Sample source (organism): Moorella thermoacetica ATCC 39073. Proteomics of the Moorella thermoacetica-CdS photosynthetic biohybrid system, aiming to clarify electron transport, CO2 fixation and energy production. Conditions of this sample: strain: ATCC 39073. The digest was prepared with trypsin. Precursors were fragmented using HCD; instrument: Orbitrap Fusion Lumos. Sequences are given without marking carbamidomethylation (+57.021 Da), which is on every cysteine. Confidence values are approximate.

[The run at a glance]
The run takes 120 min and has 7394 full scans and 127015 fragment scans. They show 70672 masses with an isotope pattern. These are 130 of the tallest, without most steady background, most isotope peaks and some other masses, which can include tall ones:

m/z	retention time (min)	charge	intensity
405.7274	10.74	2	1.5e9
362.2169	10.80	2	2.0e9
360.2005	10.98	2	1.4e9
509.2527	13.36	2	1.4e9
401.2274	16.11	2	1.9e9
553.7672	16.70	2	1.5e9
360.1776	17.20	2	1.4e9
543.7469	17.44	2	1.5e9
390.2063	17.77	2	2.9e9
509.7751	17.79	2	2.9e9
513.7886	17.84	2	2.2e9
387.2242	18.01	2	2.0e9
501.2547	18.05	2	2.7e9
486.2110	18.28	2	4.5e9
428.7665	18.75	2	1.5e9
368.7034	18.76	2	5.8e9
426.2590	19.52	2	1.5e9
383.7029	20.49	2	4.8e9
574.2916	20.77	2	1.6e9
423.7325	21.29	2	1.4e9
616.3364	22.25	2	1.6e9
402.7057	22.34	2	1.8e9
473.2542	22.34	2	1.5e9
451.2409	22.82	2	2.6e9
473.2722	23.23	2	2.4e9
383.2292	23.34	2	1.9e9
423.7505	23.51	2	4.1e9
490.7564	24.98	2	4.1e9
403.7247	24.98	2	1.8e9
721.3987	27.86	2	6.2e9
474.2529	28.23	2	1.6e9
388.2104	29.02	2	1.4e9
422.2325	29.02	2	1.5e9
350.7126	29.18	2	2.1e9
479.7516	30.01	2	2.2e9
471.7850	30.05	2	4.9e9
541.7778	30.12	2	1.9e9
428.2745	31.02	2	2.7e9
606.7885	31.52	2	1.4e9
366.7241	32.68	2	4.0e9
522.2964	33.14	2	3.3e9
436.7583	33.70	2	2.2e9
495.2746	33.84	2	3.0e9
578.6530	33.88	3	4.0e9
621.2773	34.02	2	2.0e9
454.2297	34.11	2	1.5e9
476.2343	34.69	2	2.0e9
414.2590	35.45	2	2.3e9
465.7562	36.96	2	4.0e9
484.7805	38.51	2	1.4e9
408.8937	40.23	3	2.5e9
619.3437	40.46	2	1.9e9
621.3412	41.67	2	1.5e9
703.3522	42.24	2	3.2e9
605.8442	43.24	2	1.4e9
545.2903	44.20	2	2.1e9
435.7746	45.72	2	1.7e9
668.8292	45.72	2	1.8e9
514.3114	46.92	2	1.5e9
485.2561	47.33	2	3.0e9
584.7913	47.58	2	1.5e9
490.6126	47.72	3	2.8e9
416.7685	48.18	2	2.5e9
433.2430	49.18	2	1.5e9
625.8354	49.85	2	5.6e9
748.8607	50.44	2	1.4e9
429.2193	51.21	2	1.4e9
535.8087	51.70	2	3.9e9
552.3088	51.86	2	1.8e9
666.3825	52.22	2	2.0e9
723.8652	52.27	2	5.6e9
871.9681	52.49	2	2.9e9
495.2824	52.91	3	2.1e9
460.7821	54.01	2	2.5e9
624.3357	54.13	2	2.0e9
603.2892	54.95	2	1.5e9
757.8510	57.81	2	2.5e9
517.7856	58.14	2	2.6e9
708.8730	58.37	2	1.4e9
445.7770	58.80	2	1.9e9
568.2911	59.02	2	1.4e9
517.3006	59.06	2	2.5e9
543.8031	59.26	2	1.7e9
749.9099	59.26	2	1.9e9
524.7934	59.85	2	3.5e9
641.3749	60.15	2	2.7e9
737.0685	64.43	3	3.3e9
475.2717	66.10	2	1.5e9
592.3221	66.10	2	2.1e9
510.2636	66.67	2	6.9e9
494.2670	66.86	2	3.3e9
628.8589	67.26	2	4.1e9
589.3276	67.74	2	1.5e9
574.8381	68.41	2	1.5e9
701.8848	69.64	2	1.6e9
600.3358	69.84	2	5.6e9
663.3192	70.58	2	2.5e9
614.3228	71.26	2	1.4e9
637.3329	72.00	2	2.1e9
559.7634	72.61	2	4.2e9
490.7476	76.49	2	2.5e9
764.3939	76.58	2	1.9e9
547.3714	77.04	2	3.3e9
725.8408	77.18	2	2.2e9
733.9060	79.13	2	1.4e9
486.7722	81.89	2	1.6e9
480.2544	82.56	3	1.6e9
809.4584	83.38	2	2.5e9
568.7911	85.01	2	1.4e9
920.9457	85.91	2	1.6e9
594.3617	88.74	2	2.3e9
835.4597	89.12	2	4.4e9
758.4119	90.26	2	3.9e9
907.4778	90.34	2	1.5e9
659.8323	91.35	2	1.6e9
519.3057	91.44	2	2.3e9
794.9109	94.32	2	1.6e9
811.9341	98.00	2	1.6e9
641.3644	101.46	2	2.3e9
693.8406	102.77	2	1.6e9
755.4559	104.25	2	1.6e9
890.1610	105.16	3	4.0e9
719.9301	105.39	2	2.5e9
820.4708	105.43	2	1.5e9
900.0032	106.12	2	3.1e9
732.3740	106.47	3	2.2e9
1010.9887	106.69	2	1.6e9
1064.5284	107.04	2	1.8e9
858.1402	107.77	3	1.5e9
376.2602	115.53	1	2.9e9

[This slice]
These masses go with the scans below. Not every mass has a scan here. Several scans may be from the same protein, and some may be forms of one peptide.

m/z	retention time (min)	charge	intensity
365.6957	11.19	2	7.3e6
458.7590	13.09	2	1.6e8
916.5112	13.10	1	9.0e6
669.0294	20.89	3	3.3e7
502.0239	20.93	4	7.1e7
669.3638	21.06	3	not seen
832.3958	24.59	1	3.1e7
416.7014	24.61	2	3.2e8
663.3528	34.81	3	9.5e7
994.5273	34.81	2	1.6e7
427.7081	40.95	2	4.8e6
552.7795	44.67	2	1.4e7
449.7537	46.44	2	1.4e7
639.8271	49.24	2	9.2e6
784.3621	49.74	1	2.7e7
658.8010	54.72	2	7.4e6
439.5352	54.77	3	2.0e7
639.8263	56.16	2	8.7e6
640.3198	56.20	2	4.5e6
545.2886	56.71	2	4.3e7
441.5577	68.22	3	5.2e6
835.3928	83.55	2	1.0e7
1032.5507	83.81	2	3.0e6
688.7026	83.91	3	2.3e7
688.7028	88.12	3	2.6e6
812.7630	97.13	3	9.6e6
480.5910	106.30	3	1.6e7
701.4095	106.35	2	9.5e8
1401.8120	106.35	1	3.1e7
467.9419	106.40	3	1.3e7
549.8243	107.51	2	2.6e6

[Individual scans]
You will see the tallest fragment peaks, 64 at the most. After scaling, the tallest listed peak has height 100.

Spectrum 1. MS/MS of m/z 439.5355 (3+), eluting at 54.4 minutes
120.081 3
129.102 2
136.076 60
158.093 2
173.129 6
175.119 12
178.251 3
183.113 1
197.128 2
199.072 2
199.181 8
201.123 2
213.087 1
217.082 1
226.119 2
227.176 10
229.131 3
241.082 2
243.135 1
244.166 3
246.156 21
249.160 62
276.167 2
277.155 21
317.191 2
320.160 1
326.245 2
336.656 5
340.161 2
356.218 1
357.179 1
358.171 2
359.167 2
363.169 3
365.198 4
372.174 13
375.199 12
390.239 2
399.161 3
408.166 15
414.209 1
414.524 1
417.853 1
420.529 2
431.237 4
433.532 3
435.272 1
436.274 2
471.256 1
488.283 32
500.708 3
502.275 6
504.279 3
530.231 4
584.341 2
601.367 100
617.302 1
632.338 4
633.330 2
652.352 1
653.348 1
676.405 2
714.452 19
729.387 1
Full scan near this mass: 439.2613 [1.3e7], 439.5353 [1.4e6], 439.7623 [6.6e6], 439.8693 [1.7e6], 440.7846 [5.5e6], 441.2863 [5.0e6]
ID: GSIGAYLDANAAR and a calcium ion in place of two protons (+37.947 Da), position not fixed by the fragments
Confidence in the match: likely, 75%
Other candidates: something unlisted, unlikely, 25%
From: Radical SAM (Moth_0231, Q2RLX3), if the peptide is right
Matched peaks: 175.119 y1, 246.156 y2, 317.191 y3, 431.237 y4, 502.275 y5, 530.231 y10++, 420.529 y12+++, 158.093 y1-NH3, 229.131 y2-NH3, 414.209 y4-NH3, 433.532 prec-H2O+++, 136.076 Imm-Y

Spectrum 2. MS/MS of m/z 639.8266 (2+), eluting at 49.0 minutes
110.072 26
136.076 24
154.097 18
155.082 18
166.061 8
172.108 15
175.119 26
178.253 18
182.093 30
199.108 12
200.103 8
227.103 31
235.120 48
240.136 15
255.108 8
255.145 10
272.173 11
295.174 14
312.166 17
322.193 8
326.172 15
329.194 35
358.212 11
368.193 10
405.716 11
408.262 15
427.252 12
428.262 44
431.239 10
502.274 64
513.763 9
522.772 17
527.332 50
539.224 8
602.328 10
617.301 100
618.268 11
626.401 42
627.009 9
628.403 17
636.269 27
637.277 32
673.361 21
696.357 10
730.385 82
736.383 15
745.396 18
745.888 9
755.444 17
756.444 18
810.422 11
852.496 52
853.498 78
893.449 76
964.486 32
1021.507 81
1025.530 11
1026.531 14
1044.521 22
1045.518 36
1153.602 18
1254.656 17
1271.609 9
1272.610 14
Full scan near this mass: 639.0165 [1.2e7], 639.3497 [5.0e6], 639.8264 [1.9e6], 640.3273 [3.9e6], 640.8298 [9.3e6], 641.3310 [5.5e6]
ID: GSIGAYLDANAAR
Confidence in the match: confident, 99%
Other candidates: -
From: Radical SAM (Moth_0231, Q2RLX3)
Matched peaks: 175.119 y1, 431.239 y4, 502.274 y5, 617.301 y6, 730.385 y7, 893.449 y8, 964.486 y9, 1021.507 y10, 240.136 b3-H2O, 368.193 b5-H2O, 136.076 Imm-Y
Likely co-fragmented peptide: QAILPHTGAGDPEVVVGPR [z=3] - 200.103 b2, 272.173 y2, 329.194 y3, 428.262 y4, 527.332 y5, 626.401 y6, 755.444 y7, 852.496 y8

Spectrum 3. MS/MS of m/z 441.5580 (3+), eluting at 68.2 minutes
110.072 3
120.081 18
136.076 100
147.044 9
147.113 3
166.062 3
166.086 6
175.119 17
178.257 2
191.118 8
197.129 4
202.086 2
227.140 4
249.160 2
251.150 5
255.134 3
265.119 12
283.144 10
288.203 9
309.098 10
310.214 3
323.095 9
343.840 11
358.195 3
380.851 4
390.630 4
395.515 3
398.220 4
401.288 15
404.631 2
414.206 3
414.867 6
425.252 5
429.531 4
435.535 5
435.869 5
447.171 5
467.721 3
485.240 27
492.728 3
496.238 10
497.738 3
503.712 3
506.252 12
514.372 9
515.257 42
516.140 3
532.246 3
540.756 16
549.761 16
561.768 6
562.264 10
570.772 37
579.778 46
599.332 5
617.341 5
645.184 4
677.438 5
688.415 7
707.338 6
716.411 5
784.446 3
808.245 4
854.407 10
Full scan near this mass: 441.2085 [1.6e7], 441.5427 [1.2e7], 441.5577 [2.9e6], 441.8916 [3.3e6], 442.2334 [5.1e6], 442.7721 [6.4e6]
ID: AFIHFSMDNIK
Confidence in the match: confident, 98%
Other candidates: -
From: Radical SAM (Moth_0231, Q2RLX3)
Matched peaks: 147.113 y1, 707.338 y6, 854.407 y7, 496.238 y8++, 579.778 b10-H2O++, 191.118 a2, 110.072 Imm-H, 120.081 Imm-F

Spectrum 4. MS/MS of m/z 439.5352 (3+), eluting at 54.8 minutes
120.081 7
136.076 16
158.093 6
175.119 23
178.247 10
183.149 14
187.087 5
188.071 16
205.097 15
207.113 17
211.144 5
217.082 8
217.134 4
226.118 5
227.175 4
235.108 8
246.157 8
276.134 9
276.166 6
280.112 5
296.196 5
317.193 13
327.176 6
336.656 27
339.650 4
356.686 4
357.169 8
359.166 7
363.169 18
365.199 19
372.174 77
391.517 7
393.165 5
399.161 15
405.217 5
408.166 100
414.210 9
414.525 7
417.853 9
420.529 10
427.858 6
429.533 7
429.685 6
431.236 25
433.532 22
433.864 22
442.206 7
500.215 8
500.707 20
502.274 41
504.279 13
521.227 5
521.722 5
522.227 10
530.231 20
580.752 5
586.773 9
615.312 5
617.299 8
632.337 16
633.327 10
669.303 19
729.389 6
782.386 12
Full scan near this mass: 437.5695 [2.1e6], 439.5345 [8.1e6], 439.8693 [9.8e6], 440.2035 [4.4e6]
Compared with scan 2, this peptide measures about 37.95 Da heavier. The peaks in common include that scan's y1, y4 and y5.
ID: GSIGAYLDANAAR plus a calcium ion in place of two protons (+37.947 Da), site not determined
Confidence in the match: probable, 90%
Other candidates: -
From: Radical SAM (Moth_0231, Q2RLX3)
Matched peaks: 175.119 y1, 246.157 y2, 317.193 y3, 431.236 y4, 502.274 y5, 530.231 y10++, 586.773 y11++, 391.517 y11+++, 420.529 y12+++, 158.093 y1-NH3, 414.210 y4-NH3, 521.227 y10-H2O++, 521.722 y10-NH3++, 433.532 prec-H2O+++, 433.864 prec-NH3+++, 405.217 int IGAY, 136.076 Imm-Y

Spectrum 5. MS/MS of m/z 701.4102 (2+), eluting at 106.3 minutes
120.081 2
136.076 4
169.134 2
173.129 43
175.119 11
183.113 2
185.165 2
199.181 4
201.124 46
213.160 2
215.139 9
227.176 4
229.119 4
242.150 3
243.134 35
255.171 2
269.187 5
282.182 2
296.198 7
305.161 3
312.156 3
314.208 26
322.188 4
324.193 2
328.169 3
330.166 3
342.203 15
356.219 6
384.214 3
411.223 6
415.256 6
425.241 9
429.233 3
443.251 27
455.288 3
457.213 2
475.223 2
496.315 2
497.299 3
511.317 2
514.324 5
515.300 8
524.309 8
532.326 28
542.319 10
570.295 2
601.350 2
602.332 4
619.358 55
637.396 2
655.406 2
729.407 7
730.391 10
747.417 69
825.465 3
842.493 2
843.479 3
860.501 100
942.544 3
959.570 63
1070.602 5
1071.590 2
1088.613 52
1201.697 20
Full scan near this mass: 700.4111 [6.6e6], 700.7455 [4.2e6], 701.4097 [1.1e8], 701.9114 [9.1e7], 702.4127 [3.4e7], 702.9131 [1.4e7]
ID: SLLEVLQSPLFR
Confidence in the match: confident, 99%
Other candidates: -
From: Radical SAM (Moth_0231, Q2RLX3)
Matched peaks: 175.119 y1, 322.188 y2, 532.326 y4, 619.358 y5, 747.417 y6, 860.501 y7, 959.570 y8, 1088.613 y9, 1201.697 y10, 601.350 y10++, 201.124 b2, 314.208 b3, 443.251 b4, 542.319 b5, 655.406 b6, 305.161 y2-NH3, 515.300 y4-NH3, 602.332 y5-NH3, 729.407 y6-H2O, 730.391 y6-NH3, 842.493 y7-H2O, 843.479 y7-NH3, 942.544 y8-NH3, 1070.602 y9-H2O, 1071.590 y9-NH3, 183.113 b2-H2O, 296.198 b3-H2O, 425.241 b4-H2O, 524.309 b5-H2O, 637.396 b6-H2O, 173.129 a2, 415.256 a4, 514.324 a5, 185.165 int VL-CO, 199.181 int LL-CO, 213.160 int VL, 215.139 int LE-CO, 227.176 int LL, 229.119 int EV, 242.150 int LQ, 243.134 int LE, 324.193 int LEV-H2O, 342.203 int LEV, 356.219 int LLE, 455.288 int LLEV, 120.081 Imm-F

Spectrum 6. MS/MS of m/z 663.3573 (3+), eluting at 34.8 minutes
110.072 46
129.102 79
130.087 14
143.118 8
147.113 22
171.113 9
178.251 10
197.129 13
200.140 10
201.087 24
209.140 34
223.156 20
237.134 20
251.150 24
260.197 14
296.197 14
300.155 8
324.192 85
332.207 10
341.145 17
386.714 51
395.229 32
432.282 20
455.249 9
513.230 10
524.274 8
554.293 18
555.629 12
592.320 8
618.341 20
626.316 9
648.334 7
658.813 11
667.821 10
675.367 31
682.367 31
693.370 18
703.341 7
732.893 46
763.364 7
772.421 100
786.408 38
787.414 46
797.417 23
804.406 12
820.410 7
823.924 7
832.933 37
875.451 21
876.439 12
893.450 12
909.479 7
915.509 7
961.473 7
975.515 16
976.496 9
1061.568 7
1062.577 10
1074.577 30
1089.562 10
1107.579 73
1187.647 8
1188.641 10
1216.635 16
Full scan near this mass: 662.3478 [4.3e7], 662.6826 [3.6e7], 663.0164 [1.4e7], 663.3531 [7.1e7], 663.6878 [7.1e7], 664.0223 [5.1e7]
ID: (pyro)-QIVAETGAKPTHPGADTALK
Confidence in the match: probable, 90%
Other candidates: -
From: Radical SAM (Moth_0231, Q2RLX3)
Matched peaks: 147.113 y1, 260.197 y2, 432.282 y4, 618.341 y6, 675.367 y7, 772.421 y8, 386.714 y8++, 909.479 y9, 1107.579 y11, 554.293 y11++, 682.367 y14++, 732.893 y15++, 797.417 y16++, 832.933 y17++, 555.629 y17+++, 324.192 b3, 395.229 b4, 524.274 b5, 1216.635 b12, 129.102 y1-H2O, 130.087 y1-NH3, 1089.562 y11-H2O, 823.924 y17-H2O++, 1061.568 b11-H2O, 820.410 b17-H2O++, 197.129 a2, 296.197 a3, 1188.641 a12, 143.118 int VA-CO, 171.113 int VA, 200.140 int AK, 201.087 int AE, 300.155 int VAE, 341.145 int PGAD, 513.230 int PGADTA, 110.072 Imm-H

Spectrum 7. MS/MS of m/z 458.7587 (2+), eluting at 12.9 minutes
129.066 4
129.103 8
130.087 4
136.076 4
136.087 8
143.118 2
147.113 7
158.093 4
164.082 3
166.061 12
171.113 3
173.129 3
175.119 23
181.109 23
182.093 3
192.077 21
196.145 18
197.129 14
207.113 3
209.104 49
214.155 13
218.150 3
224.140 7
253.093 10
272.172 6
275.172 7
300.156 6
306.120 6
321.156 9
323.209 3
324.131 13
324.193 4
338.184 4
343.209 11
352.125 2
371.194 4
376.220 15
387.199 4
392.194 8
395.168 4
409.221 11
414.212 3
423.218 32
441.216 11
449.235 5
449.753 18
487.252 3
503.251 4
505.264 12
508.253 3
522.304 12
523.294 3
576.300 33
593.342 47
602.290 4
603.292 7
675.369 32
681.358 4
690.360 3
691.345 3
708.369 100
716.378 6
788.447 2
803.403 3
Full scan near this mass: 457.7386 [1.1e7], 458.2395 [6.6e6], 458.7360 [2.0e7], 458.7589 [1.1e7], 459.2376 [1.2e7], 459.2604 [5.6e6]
ID: QIVAETGAK
Confidence in the match: confident, 99%
Other candidates: -
From: Radical SAM (Moth_0231, Q2RLX3)
Matched peaks: 147.113 y1, 218.150 y2, 275.172 y3, 376.220 y4, 505.264 y5, 576.300 y6, 675.369 y7, 788.447 y8, 129.103 y1-H2O, 130.087 y1-NH3, 487.252 y5-H2O, 224.140 b2-H2O, 323.209 b3-H2O, 324.193 b3-NH3, 523.294 b5-H2O, 681.358 b7-H2O, 214.155 a2, 449.753 prec-H2O++, 300.156 int VAE

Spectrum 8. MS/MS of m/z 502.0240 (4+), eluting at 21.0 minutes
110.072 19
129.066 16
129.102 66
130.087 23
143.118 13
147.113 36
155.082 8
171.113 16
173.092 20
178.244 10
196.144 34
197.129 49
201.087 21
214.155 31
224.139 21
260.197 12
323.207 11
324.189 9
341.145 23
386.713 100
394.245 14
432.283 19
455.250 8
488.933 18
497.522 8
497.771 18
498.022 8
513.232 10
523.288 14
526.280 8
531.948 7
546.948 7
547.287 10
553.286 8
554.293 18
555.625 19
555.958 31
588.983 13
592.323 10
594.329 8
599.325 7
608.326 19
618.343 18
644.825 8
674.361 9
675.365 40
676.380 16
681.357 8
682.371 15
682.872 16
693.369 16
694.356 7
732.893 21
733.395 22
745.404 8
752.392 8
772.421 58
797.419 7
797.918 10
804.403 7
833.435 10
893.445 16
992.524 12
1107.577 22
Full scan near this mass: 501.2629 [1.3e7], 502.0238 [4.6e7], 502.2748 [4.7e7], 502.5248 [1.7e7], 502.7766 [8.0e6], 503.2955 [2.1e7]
Compared with scan 6, this peptide measures about 17.02 Da heavier. Recurring here: scan 6's y8, y8++, y11, y11++, y14++, y15++, y16++ and y17+++.
ID: QIVAETGAKPTHPGADTALK
Confidence in the match: confident, 99%
Other candidates: -
From: Radical SAM (Moth_0231, Q2RLX3)
Matched peaks: 147.113 y1, 260.197 y2, 432.283 y4, 618.343 y6, 675.365 y7, 772.421 y8, 386.713 y8++, 455.250 y9++, 1107.577 y11, 554.293 y11++, 682.371 y14++, 732.893 y15++, 488.933 y15+++, 797.419 y16++, 531.948 y16+++, 555.625 y17+++, 129.102 y1-H2O, 130.087 y1-NH3, 992.524 y10-H2O, 224.139 b2-H2O, 323.207 b3-H2O, 324.189 b3-NH3, 394.245 b4-H2O, 523.288 b5-H2O, 681.357 b7-H2O, 752.392 b8-H2O, 608.326 b12-H2O++, 214.155 a2, 497.522 prec-H2O++++, 497.771 prec-NH3++++, 129.066 int GA, 143.118 int VA-CO, 155.082 int PG, 171.113 int VA, 173.092 int TA, 201.087 int AE, 341.145 int PGAD, 513.232 int PGADTA, 110.072 Imm-H, 498.022 prec-NH3++++ iso1, 555.958 y17+++ iso1, 682.872 y14++ iso1, 733.395 y15++ iso1, 797.918 y16++ iso1

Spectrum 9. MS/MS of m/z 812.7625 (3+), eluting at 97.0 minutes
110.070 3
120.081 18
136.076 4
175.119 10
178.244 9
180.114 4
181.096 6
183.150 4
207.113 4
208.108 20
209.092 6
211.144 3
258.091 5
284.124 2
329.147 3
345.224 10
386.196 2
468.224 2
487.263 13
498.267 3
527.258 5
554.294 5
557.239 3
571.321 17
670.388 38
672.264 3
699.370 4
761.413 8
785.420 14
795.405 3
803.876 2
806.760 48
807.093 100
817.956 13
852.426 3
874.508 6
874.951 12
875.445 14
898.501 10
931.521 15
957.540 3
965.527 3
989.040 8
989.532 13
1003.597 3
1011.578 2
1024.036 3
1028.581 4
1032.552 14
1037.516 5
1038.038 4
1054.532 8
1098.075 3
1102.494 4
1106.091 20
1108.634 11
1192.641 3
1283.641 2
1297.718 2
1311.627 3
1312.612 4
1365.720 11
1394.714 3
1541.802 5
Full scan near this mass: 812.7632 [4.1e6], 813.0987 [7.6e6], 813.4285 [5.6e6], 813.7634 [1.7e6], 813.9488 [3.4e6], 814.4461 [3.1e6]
ID: QPFSDNLLRPCPLIDVPEGLR
Confidence in the match: confident, 99%
Other candidates: -
From: Radical SAM (Moth_0231, Q2RLX3)
Matched peaks: 175.119 y1, 345.224 y3, 571.321 y5, 670.388 y6, 785.420 y7, 898.501 y8, 1011.578 y9, 1108.634 y10, 1365.720 y12, 761.413 y13++, 817.956 y14++, 874.508 y15++, 931.521 y16++, 989.040 y17++, 1032.552 y18++, 1106.091 y19++, 554.294 y5-NH3, 1024.036 y18-NH3++, 208.108 b2-H2O, 209.092 b2-NH3, 557.239 b5-H2O, 672.264 b6-NH3, 1054.532 b9-NH3, 1311.627 b11-NH3, 874.951 b15-H2O++, 875.445 b15-NH3++, 1037.516 b18-H2O++, 806.760 prec-H2O+++, 807.093 prec-NH3+++, 183.150 int PL-CO, 211.144 int PL, 258.091 int PC, 284.124 int PEG, 468.224 int PCPL, 120.081 Imm-F

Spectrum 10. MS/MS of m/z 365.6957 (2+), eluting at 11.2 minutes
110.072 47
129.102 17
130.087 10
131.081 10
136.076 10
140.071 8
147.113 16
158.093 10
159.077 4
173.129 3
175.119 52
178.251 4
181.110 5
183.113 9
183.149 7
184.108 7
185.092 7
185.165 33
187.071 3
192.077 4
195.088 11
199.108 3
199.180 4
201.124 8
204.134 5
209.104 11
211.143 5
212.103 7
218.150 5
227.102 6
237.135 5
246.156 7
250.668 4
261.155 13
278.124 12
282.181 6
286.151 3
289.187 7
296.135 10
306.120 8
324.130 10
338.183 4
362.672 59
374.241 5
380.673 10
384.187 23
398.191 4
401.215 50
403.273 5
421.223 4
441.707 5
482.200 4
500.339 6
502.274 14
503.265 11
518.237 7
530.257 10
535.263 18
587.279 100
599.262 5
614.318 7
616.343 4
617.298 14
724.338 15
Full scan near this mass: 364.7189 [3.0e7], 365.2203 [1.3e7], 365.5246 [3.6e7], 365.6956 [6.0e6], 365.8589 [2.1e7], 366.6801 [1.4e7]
Relative to scan 2, this peptide measures about 548.26 Da lighter. Recurring here: scan 2's y1, y5 and y6.
ID: LDANAAR
Confidence in the match: likely, 65%
Other candidates: something unlisted, unlikely, 35%
From: Radical SAM (Moth_0231, Q2RLX3), if the peptide is right
Matched peaks: 175.119 y1, 246.156 y2, 502.274 y5, 617.298 y6, 158.093 y1-NH3, 201.124 a2

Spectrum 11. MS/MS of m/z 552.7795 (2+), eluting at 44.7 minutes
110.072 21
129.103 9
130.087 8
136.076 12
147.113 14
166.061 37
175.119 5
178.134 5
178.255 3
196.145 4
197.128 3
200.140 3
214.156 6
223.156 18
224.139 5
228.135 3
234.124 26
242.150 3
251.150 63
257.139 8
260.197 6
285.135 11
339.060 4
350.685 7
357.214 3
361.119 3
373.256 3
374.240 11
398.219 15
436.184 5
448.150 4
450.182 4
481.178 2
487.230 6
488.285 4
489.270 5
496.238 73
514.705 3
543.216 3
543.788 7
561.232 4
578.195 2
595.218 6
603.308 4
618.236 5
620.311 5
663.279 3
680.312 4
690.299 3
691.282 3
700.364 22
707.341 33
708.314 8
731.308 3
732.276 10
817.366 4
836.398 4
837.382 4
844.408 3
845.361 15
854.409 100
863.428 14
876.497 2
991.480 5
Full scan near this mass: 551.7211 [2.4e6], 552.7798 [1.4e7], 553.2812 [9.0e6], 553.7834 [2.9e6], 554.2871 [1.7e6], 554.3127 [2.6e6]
Relative to scan 3, this peptide measures about 218.11 Da lighter. Recurring here: scan 3's y1, y6, y7 and y8++.
ID: IHFSMDNIK
Confidence in the match: confident, 99%
Other candidates: -
From: Radical SAM (Moth_0231, Q2RLX3)
Matched peaks: 147.113 y1, 260.197 y2, 374.240 y3, 489.270 y4, 620.311 y5, 707.341 y6, 854.409 y7, 496.238 y8++, 251.150 b2, 398.219 b3, 845.361 b7, 129.103 y1-H2O, 130.087 y1-NH3, 357.214 y3-NH3, 836.398 y7-H2O, 837.382 y7-NH3, 487.230 y8-H2O++, 234.124 b4-H2O++, 223.156 a2, 817.366 a7, 200.140 int NI-CO, 228.135 int NI, 257.139 int HF-CO, 285.135 int HF, 361.119 int MDN, 448.150 int SMDN, 481.178 int FSMD, 110.072 Imm-H

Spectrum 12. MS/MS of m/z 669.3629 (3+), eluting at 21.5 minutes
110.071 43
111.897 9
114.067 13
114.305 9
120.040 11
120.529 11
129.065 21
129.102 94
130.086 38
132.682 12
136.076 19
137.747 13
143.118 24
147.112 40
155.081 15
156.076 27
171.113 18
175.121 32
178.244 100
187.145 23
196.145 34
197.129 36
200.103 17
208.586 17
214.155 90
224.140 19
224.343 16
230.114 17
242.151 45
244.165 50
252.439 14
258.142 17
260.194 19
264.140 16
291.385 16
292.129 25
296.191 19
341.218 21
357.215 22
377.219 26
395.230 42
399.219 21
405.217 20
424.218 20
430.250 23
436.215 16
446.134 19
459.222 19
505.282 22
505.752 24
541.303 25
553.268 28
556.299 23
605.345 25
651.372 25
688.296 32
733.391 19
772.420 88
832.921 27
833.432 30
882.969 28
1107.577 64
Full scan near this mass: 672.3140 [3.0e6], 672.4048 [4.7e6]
ID: QIVAETGAKPTHPGADTALK with an M+1 precursor
Confidence in the match: probable, 90%
Other candidates: -
From: Radical SAM (Moth_0231, Q2RLX3)
Matched peaks: 147.112 y1, 260.194 y2, 772.420 y8, 1107.577 y11, 832.921 y17++, 242.151 b2, 341.218 b3, 541.303 b5, 129.102 y1-H2O, 130.086 y1-NH3, 224.140 b2-H2O, 395.230 b4-NH3, 214.155 a2, 230.114 int TGA, 110.071 Imm-H

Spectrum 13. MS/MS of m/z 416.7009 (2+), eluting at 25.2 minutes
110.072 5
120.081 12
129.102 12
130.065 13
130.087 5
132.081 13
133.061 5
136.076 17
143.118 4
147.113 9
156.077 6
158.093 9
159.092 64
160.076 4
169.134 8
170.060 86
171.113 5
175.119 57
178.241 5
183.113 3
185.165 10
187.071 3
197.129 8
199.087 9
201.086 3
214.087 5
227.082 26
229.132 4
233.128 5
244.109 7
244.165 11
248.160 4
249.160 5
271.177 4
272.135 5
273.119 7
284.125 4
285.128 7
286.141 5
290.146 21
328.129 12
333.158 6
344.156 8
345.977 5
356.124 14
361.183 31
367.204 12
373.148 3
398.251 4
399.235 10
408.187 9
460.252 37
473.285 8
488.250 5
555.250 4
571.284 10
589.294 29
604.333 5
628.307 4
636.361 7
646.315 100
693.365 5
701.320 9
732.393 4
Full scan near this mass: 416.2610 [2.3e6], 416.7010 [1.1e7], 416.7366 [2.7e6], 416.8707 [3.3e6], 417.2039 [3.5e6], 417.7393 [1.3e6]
ID: WGEVADR
Confidence in the match: confident, 99%
Other candidates: -
From: Radical SAM (Moth_0231, Q2RLX3)
Matched peaks: 175.119 y1, 290.146 y2, 361.183 y3, 460.252 y4, 589.294 y5, 646.315 y6, 244.109 b2, 373.148 b3, 158.093 y1-NH3, 272.135 y2-H2O, 273.119 y2-NH3, 344.156 y3-NH3, 571.284 y5-H2O, 628.307 y6-H2O, 408.187 prec-NH3++, 143.118 int VA-CO, 171.113 int VA, 187.071 int GE, 286.141 int GEV, 159.092 Imm-W

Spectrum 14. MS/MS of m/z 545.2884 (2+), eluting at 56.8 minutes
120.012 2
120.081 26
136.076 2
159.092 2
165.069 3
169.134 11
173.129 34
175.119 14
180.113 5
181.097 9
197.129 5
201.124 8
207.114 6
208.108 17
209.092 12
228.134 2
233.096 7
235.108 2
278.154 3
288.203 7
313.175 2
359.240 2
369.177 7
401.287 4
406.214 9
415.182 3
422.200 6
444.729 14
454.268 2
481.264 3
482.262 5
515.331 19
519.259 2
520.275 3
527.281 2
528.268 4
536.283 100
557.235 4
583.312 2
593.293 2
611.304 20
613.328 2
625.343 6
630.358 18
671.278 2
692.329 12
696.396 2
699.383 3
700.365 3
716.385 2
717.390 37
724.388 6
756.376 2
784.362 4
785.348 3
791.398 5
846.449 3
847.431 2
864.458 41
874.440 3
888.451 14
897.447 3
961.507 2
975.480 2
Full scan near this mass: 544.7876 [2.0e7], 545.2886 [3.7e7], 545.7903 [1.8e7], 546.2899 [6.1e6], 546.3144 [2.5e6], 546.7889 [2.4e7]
ID: QPFSDNLLR
Confidence in the match: confident, 99%
Other candidates: -
From: Radical SAM (Moth_0231, Q2RLX3)
Matched peaks: 175.119 y1, 288.203 y2, 401.287 y3, 515.331 y4, 630.358 y5, 717.390 y6, 864.458 y7, 961.507 y8, 481.264 y8++, 613.328 y5-NH3, 699.383 y6-H2O, 700.365 y6-NH3, 846.449 y7-H2O, 847.431 y7-NH3, 208.108 b2-H2O, 209.092 b2-NH3, 557.235 b5-H2O, 671.278 b6-H2O, 784.362 b7-H2O, 785.348 b7-NH3, 897.447 b8-H2O, 536.283 prec-H2O++, 207.114 int FS-CO, 228.134 int NL, 235.108 int FS, 120.081 Imm-F

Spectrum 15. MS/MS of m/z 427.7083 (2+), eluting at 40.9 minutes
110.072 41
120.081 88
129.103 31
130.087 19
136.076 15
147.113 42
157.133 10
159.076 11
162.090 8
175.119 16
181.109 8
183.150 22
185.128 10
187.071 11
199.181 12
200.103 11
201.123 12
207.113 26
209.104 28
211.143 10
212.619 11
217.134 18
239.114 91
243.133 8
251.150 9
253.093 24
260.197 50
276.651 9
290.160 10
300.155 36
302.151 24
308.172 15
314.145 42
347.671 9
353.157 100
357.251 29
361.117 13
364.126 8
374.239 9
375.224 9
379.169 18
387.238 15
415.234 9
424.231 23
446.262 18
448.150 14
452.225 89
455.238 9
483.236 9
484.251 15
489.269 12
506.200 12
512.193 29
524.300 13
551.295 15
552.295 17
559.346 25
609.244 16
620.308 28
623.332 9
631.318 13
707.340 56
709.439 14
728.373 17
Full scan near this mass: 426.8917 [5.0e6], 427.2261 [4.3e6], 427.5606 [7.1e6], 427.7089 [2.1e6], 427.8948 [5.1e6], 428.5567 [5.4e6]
Compared with scan 11, this peptide measures about 250.14 Da lighter. Shared peaks include scan 11's y1, y2, y3, y4, y5 and y6.
ID: FSMDNIK
Confidence in the match: confident, 99%
Other candidates: -
From: Radical SAM (Moth_0231, Q2RLX3)
Matched peaks: 147.113 y1, 260.197 y2, 374.239 y3, 489.269 y4, 620.308 y5, 707.340 y6, 129.103 y1-H2O, 130.087 y1-NH3, 207.113 a2, 361.117 int MDN, 448.150 int SMDN, 120.081 Imm-F

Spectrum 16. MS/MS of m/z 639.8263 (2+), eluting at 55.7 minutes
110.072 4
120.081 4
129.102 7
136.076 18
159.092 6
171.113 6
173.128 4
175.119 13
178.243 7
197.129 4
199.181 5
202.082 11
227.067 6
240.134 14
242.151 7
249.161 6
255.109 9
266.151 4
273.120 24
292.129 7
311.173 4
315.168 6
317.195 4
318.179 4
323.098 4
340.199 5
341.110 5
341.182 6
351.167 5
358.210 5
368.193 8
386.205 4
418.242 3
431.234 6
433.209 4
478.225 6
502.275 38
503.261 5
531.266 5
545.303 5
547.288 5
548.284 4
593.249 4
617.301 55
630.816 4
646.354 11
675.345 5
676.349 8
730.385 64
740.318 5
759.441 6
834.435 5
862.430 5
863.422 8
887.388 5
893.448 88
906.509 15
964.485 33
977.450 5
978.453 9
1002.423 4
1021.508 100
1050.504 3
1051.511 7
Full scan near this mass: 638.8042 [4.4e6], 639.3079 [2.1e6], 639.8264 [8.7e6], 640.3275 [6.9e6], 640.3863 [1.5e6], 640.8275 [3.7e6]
The same precursor as scan 2, but 7 min later. Shared peaks include that scan's y1, y4, y5, y6, y7, y8, y9 and y10.
ID: GSIGAYLDANAAR
Confidence in the match: confident, 99%
Other candidates: -
From: Radical SAM (Moth_0231, Q2RLX3)
Matched peaks: 175.119 y1, 317.195 y3, 431.234 y4, 502.275 y5, 617.301 y6, 730.385 y7, 893.448 y8, 964.485 y9, 1021.508 y10, 315.168 b4, 386.205 b5, 240.134 b3-H2O, 368.193 b5-H2O, 358.210 a5, 630.816 prec-H2O++, 171.113 int IG, 242.151 int IGA, 292.129 int GAY, 136.076 Imm-Y
Likely co-fragmented peptide: SNAVFITGGLGGGK [z=2] - 202.082 b2, 273.120 b3, 318.179 y4, 545.303 y7, 646.354 y8, 759.441 y9, 906.509 y10

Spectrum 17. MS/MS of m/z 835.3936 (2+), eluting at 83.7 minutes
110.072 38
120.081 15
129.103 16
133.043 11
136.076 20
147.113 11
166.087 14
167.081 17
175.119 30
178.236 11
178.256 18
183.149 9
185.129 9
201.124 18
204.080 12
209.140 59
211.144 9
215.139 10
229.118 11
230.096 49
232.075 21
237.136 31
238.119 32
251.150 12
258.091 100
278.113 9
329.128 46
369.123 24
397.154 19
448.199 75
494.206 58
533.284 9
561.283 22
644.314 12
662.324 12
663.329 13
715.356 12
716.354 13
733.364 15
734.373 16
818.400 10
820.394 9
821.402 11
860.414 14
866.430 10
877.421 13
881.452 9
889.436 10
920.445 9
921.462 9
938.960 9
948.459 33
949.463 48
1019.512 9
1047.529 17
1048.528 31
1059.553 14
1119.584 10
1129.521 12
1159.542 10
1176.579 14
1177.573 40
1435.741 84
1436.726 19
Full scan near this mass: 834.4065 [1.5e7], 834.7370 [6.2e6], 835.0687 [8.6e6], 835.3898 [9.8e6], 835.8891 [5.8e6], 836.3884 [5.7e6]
ID: YFHITASGAVEPCAF
Confidence in the match: probable, 90%
Other candidates: -
From: Radical SAM (Moth_0231, Q2RLX3)
Matched peaks: 166.087 y1, 397.154 y3, 494.206 y4, 448.199 b3, 561.283 b4, 662.324 b5, 733.364 b6, 820.394 b7, 877.421 b8, 948.459 b9, 1047.529 b10, 1176.579 b11, 644.314 b5-H2O, 715.356 b6-H2O, 533.284 a4, 329.128 int PCA, 110.072 Imm-H, 120.081 Imm-F, 133.043 Imm-C(cam), 136.076 Imm-Y

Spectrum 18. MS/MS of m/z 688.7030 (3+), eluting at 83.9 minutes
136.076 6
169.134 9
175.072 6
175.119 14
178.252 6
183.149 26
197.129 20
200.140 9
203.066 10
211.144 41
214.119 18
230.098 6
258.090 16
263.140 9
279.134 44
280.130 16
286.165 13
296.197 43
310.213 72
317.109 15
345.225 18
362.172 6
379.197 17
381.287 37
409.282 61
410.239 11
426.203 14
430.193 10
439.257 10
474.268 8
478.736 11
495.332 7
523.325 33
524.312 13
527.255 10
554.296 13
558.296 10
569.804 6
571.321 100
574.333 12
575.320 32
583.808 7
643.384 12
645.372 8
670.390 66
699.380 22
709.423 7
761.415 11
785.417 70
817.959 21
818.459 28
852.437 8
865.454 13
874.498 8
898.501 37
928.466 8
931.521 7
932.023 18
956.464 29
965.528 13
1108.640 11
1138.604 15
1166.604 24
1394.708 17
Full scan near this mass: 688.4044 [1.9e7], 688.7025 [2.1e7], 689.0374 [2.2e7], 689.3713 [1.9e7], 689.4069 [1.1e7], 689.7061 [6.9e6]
Against scan 9, this peptide measures about 372.18 Da lighter. Recurring here: that scan's y6, y7, y8, y10, y13++, y14++, y15++ and y16++.
ID: SDNLLRPCPLIDVPEGLR
Confidence in the match: confident, 99%
Other candidates: -
From: Radical SAM (Moth_0231, Q2RLX3)
Matched peaks: 175.119 y1, 345.225 y3, 474.268 y4, 571.321 y5, 286.165 y5++, 670.390 y6, 785.417 y7, 898.501 y8, 1108.640 y10, 761.415 y13++, 817.959 y14++, 874.498 y15++, 931.521 y16++, 203.066 b2, 317.109 b3, 430.193 b4, 699.380 b6, 956.464 b8, 478.736 b8++, 1166.604 b10, 583.808 b10++, 1394.708 b12, 554.296 y5-NH3, 175.072 a2, 928.466 a8, 1138.604 a10, 169.134 int VP-CO, 183.149 int PL-CO, 197.129 int VP, 211.144 int PL, 230.098 int PC-CO, 258.090 int PC, 439.257 int PLID, 818.459 y14++ iso1

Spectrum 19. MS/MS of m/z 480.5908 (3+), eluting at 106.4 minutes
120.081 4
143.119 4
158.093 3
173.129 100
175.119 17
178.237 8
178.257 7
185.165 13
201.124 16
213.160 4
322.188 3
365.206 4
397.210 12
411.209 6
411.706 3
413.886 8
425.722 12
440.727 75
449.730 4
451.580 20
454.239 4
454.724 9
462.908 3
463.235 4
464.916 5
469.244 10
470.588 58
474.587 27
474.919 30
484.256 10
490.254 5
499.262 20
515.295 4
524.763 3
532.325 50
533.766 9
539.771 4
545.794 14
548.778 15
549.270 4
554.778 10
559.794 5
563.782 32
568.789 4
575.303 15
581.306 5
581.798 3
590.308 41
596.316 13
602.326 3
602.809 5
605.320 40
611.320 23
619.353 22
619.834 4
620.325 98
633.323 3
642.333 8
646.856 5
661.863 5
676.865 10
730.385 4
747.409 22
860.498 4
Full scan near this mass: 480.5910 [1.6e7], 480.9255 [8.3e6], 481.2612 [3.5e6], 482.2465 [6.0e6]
Compared with scan 5, this peptide measures about 37.94 Da heavier. The peaks in common include that scan's b2, y1, y2, y4, y5, y6 and y7. Shifted by that mass, divided by the ion's charge: scan 5's y10++ to 620.325.
ID: SLLEVLQSPLFR plus a calcium ion in place of two protons (+37.947 Da), site not determined
Confidence in the match: probable, 90%
Other candidates: -
From: Radical SAM (Moth_0231, Q2RLX3)
Matched peaks: 175.119 y1, 322.188 y2, 532.325 y4, 619.353 y5, 747.409 y6, 860.498 y7, 563.782 y9++, 620.325 y10++, 413.886 y10+++, 676.865 y11++, 451.580 y11+++, 201.124 b2, 158.093 y1-NH3, 515.295 y4-NH3, 602.326 y5-NH3, 730.385 y6-NH3, 365.206 y6-H2O++, 554.778 y9-H2O++, 611.320 y10-H2O++, 173.129 a2, 474.587 prec-H2O+++, 474.919 prec-NH3+++, 185.165 int VL-CO, 213.160 int VL, 120.081 Imm-F

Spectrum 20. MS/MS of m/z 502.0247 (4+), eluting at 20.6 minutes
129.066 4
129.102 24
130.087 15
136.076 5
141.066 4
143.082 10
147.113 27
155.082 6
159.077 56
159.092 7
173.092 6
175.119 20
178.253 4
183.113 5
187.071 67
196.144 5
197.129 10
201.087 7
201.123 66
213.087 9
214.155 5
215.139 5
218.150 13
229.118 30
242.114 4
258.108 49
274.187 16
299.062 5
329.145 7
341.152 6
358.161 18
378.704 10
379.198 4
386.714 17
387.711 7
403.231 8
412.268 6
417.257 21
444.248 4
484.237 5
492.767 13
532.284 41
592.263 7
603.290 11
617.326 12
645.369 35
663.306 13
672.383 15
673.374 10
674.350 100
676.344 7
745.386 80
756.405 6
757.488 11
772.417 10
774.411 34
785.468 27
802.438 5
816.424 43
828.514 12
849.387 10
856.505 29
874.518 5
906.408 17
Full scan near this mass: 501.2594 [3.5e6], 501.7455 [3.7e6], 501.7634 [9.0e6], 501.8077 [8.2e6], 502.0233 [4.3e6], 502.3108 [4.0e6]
Same precursor as scan 8 and at about the same time. Recurring here: scan 8's y1, y8 and y8++.
ID: QIVAETGAKPTHPGADTALK
Confidence in the match: possible, 60%
Other candidates: something unlisted, possible, 40%
From: Radical SAM (Moth_0231, Q2RLX3), if the peptide is right
Matched peaks: 147.113 y1, 772.417 y8, 386.714 y8++, 617.326 b12++, 444.248 b13+++, 129.102 y1-H2O, 130.087 y1-NH3, 673.374 y14-H2O++, 214.155 a2

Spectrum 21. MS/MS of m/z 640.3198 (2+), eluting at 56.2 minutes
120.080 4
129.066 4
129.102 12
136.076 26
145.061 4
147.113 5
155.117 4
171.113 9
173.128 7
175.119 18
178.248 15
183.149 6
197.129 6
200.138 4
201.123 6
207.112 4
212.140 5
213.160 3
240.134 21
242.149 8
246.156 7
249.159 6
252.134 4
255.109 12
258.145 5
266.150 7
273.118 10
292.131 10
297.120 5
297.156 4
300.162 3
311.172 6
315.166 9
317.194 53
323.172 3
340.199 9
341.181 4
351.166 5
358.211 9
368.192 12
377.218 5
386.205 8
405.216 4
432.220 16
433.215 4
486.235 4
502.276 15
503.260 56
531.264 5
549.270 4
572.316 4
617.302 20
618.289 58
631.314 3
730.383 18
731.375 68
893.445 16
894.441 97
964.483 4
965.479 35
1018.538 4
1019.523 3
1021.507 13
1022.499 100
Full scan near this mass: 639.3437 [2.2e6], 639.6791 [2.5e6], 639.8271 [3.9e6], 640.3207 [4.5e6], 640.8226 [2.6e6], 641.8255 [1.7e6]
Against scan 2, the neutral mass is about 0.99 Da heavier. Recurring here: that scan's y1. Shifted by that mass: scan 2's y4 to 432.220, y5 to 503.260, y6 to 618.289, y7 to 731.375, y8 to 894.441.
ID: GSIGAYLDAN(deam)AAR
Confidence in the match: confident, 99%
Other candidates: -
From: Radical SAM (Moth_0231, Q2RLX3)
Matched peaks: 175.119 y1, 246.156 y2, 317.194 y3, 432.220 y4, 503.260 y5, 618.289 y6, 731.375 y7, 894.441 y8, 965.479 y9, 1022.499 y10, 145.061 b2, 258.145 b3, 315.166 b4, 386.205 b5, 549.270 b6, 300.162 y3-NH3, 486.235 y5-NH3, 240.134 b3-H2O, 297.156 b4-H2O, 368.192 b5-H2O, 531.264 b6-H2O, 358.211 a5, 631.314 prec-H2O++, 129.066 int GA, 171.113 int IG, 173.128 int SI-CO, 201.123 int SI, 242.149 int IGA, 292.131 int GAY, 405.216 int IGAY, 136.076 Imm-Y

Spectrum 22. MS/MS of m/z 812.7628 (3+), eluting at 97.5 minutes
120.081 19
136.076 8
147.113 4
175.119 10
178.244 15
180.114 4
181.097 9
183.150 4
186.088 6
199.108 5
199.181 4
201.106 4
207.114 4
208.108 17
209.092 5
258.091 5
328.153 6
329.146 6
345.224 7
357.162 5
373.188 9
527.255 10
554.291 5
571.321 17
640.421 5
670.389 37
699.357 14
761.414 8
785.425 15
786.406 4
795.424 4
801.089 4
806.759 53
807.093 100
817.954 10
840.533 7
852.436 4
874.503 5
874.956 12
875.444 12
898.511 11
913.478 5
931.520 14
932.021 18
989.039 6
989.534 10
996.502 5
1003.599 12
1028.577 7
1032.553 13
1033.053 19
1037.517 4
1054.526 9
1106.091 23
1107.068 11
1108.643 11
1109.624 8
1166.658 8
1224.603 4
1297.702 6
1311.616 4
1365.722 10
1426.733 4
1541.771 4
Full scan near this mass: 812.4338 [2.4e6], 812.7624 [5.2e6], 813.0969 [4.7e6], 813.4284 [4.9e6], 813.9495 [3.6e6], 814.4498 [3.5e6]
Same precursor as scan 9. Shared peaks include that scan's y12, y13++, y14++, y15++, y16++, y17++, y18++ and y19++.
ID: QPFSDNLLRPCPLIDVPEGLR
Confidence in the match: confident, 99%
Other candidates: -
From: Radical SAM (Moth_0231, Q2RLX3)
Matched peaks: 175.119 y1, 345.224 y3, 571.321 y5, 670.389 y6, 785.425 y7, 898.511 y8, 1108.643 y10, 1365.722 y12, 761.414 y13++, 817.954 y14++, 874.503 y15++, 931.520 y16++, 989.039 y17++, 1032.553 y18++, 1106.091 y19++, 373.188 b3, 554.291 y5-NH3, 208.108 b2-H2O, 209.092 b2-NH3, 1054.526 b9-NH3, 1311.616 b11-NH3, 874.956 b15-H2O++, 875.444 b15-NH3++, 1037.517 b18-H2O++, 806.759 prec-H2O+++, 807.093 prec-NH3+++, 258.091 int PC, 120.081 Imm-F, 932.021 y16++ iso1, 989.534 y17++ iso1, 1033.053 y18++ iso1

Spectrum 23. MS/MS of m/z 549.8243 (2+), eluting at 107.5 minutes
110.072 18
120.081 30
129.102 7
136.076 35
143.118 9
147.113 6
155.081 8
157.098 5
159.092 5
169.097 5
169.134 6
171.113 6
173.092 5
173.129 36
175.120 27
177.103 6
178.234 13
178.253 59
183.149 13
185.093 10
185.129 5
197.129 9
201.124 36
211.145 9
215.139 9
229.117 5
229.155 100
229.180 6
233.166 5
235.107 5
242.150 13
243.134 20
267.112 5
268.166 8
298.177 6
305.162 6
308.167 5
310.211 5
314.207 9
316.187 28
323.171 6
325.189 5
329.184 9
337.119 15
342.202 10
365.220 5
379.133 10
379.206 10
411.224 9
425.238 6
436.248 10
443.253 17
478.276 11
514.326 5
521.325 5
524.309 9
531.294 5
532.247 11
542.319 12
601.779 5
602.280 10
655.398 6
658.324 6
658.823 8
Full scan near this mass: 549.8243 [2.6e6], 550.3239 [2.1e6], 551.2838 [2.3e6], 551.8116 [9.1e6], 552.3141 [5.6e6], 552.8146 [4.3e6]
Against scan 5, the neutral mass is about 303.17 Da lighter. Shared peaks include that scan's b2, b3, b4, b5 and b6. Moved by the same mass: that scan's y4 to 229.155 (y2 here), y5 to 316.187 (y3 here).
ID: SLLEVLQSPL
Confidence in the match: confident, 99%
Other candidates: -
From: Radical SAM (Moth_0231, Q2RLX3)
Matched peaks: 229.155 y2, 316.187 y3, 201.124 b2, 314.207 b3, 443.253 b4, 542.319 b5, 655.398 b6, 211.145 y2-H2O, 298.177 y3-H2O, 425.238 b4-H2O, 524.309 b5-H2O, 173.129 a2, 514.326 a5, 329.184 int LQS, 342.202 int LEV

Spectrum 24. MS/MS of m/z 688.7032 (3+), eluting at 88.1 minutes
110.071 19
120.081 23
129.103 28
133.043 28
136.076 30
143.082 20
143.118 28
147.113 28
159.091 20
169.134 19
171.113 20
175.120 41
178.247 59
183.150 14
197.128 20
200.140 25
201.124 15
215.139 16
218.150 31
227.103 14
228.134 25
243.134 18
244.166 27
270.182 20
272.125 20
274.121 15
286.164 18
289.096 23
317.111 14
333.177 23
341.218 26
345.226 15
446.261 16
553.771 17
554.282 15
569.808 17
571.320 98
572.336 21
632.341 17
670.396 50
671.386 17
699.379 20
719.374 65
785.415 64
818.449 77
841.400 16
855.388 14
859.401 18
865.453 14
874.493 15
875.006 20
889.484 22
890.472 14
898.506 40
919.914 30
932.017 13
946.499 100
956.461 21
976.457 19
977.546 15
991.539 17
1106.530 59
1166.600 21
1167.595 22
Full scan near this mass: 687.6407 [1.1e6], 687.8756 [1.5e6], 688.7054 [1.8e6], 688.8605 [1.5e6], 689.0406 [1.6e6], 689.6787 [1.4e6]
Same precursor as scan 18, but 4 min later. Shared peaks include scan 18's y1, y3, y5, y5++, y6, y7, y8 and y15++.
ID: SDNLLRPCPLIDVPEGLR
Confidence in the match: confident, 99%
Other candidates: -
From: Radical SAM (Moth_0231, Q2RLX3)
Matched peaks: 175.120 y1, 345.226 y3, 571.320 y5, 286.164 y5++, 670.396 y6, 785.415 y7, 898.506 y8, 874.493 y15++, 317.111 b3, 699.379 b6, 956.461 b8, 1166.600 b10, 671.386 a6, 341.218 int NLL, 133.043 Imm-C(cam), 1167.595 b10 iso1

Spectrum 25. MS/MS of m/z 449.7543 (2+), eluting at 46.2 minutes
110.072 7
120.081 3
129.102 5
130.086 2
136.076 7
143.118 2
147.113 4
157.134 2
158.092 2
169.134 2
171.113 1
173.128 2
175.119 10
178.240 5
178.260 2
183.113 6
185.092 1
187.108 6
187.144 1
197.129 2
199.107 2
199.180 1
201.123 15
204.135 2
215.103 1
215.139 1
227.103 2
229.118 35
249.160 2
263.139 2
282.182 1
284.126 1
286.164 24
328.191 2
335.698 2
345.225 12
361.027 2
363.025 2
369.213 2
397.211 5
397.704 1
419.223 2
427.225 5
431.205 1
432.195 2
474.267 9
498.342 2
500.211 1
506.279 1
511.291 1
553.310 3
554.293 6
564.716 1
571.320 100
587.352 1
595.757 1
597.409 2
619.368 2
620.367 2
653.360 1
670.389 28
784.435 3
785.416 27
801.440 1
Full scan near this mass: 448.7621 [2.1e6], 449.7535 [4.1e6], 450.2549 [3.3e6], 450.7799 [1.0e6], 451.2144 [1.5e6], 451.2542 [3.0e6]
Against scan 18, this peptide measures about 1165.59 Da lighter. Shared peaks include scan 18's y1, y3, y4, y5, y5++, y6 and y7. Moved by the same mass: scan 18's b12 to 229.118 (b2 here).
ID: IDVPEGLR
Confidence in the match: confident, 99%
Other candidates: -
From: Radical SAM (Moth_0231, Q2RLX3)
Matched peaks: 175.119 y1, 345.225 y3, 474.267 y4, 571.320 y5, 286.164 y5++, 670.389 y6, 335.698 y6++, 785.416 y7, 229.118 b2, 158.092 y1-NH3, 553.310 y5-H2O, 554.293 y5-NH3, 653.360 y6-NH3, 201.123 a2, 143.118 int GL-CO, 169.134 int VP-CO, 171.113 int GL, 187.108 int DV-CO, 197.129 int VP, 199.107 int PE-CO, 215.103 int DV, 227.103 int PE, 284.126 int PEG, 397.211 int PEGL

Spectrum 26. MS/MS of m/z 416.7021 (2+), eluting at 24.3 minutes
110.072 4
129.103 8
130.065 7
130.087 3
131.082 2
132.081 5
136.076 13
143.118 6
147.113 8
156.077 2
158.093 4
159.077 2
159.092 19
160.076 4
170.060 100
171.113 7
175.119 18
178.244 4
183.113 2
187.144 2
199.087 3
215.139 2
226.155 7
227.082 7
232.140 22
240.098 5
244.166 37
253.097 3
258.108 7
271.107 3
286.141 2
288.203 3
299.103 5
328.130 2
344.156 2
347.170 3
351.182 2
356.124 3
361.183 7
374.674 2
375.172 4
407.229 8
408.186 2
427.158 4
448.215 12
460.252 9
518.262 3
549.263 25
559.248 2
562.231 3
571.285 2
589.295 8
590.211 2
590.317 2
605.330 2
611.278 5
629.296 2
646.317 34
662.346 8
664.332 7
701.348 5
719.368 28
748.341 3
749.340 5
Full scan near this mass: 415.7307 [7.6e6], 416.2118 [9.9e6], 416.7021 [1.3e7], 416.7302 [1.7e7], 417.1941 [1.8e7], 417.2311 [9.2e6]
Same precursor as scan 13. The peaks in common include scan 13's y1, y3, y4, y5 and y6.
ID: WGEVADR
Confidence in the match: confident, 99%
Other candidates: -
From: Radical SAM (Moth_0231, Q2RLX3)
Matched peaks: 175.119 y1, 361.183 y3, 460.252 y4, 589.295 y5, 646.317 y6, 158.093 y1-NH3, 344.156 y3-NH3, 571.285 y5-H2O, 629.296 y6-NH3, 408.186 prec-NH3++, 286.141 int GEV, 159.092 Imm-W
Likely co-fragmented peptide: LGLTTDGR [z=2] - 171.113 b2, 232.140 y2, 347.170 y3, 448.215 y4, 549.263 y5, 662.346 y6, 719.368 y7

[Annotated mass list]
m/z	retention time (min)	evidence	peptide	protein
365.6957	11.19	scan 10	LDANAAR (uncertain)	Radical SAM (Q2RLX3), if the peptide is right
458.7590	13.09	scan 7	QIVAETGAK	Radical SAM (Q2RLX3)
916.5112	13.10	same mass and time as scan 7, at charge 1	QIVAETGAK	Radical SAM (Q2RLX3)
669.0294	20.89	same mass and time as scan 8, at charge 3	QIVAETGAKPTHPGADTALK	Radical SAM (Q2RLX3)
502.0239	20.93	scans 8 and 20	QIVAETGAKPTHPGADTALK	Radical SAM (Q2RLX3)
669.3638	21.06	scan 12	QIVAETGAKPTHPGADTALK with an M+1 precursor	Radical SAM (Q2RLX3)
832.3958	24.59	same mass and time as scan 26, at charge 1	WGEVADR	Radical SAM (Q2RLX3)
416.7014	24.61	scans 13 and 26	WGEVADR	Radical SAM (Q2RLX3)
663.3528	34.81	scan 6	(pyro)-QIVAETGAKPTHPGADTALK	Radical SAM (Q2RLX3)
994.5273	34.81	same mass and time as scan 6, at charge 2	(pyro)-QIVAETGAKPTHPGADTALK	Radical SAM (Q2RLX3)
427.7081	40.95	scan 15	FSMDNIK	Radical SAM (Q2RLX3)
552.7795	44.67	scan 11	IHFSMDNIK	Radical SAM (Q2RLX3)
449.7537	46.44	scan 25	IDVPEGLR	Radical SAM (Q2RLX3)
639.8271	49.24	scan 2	GSIGAYLDANAAR	Radical SAM (Q2RLX3)
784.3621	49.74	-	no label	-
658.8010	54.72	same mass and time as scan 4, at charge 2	GSIGAYLDANAAR + a calcium ion in place of two protons (+37.947 Da) (site open)	Radical SAM (Q2RLX3)
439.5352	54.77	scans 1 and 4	GSIGAYLDANAAR + a calcium ion in place of two protons (+37.947 Da) (site open)	Radical SAM (Q2RLX3)
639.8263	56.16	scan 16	GSIGAYLDANAAR	Radical SAM (Q2RLX3)
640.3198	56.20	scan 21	GSIGAYLDAN(deam)AAR	Radical SAM (Q2RLX3)
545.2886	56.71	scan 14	QPFSDNLLR	Radical SAM (Q2RLX3)
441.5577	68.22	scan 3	AFIHFSMDNIK	Radical SAM (Q2RLX3)
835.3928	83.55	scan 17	YFHITASGAVEPCAF	Radical SAM (Q2RLX3)
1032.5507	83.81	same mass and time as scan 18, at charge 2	SDNLLRPCPLIDVPEGLR	Radical SAM (Q2RLX3)
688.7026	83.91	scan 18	SDNLLRPCPLIDVPEGLR	Radical SAM (Q2RLX3)
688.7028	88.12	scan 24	SDNLLRPCPLIDVPEGLR	Radical SAM (Q2RLX3)
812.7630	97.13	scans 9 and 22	QPFSDNLLRPCPLIDVPEGLR	Radical SAM (Q2RLX3)
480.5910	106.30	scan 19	SLLEVLQSPLFR and a calcium ion in place of two protons (+37.947 Da), position not fixed by the fragments	Radical SAM (Q2RLX3)
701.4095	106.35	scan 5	SLLEVLQSPLFR	Radical SAM (Q2RLX3)
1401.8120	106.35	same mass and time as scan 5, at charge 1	SLLEVLQSPLFR	Radical SAM (Q2RLX3)
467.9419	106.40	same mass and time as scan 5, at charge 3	SLLEVLQSPLFR	Radical SAM (Q2RLX3)
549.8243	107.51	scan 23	SLLEVLQSPL	Radical SAM (Q2RLX3)

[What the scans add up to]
- Scans 2, 3, 4, 5, 6, 7, 8, 9, 11, 12, 13, 14, 15, 16, 17, 18, 19, 21, 22, 23, 24, 25 and 26: 14 peptides of Radical SAM (Moth_0231, Q2RLX3). These scans cover residues 359-382, 385-396 and 402-462 of its 479 residues. Scans 1, 10 and 20 may belong here too.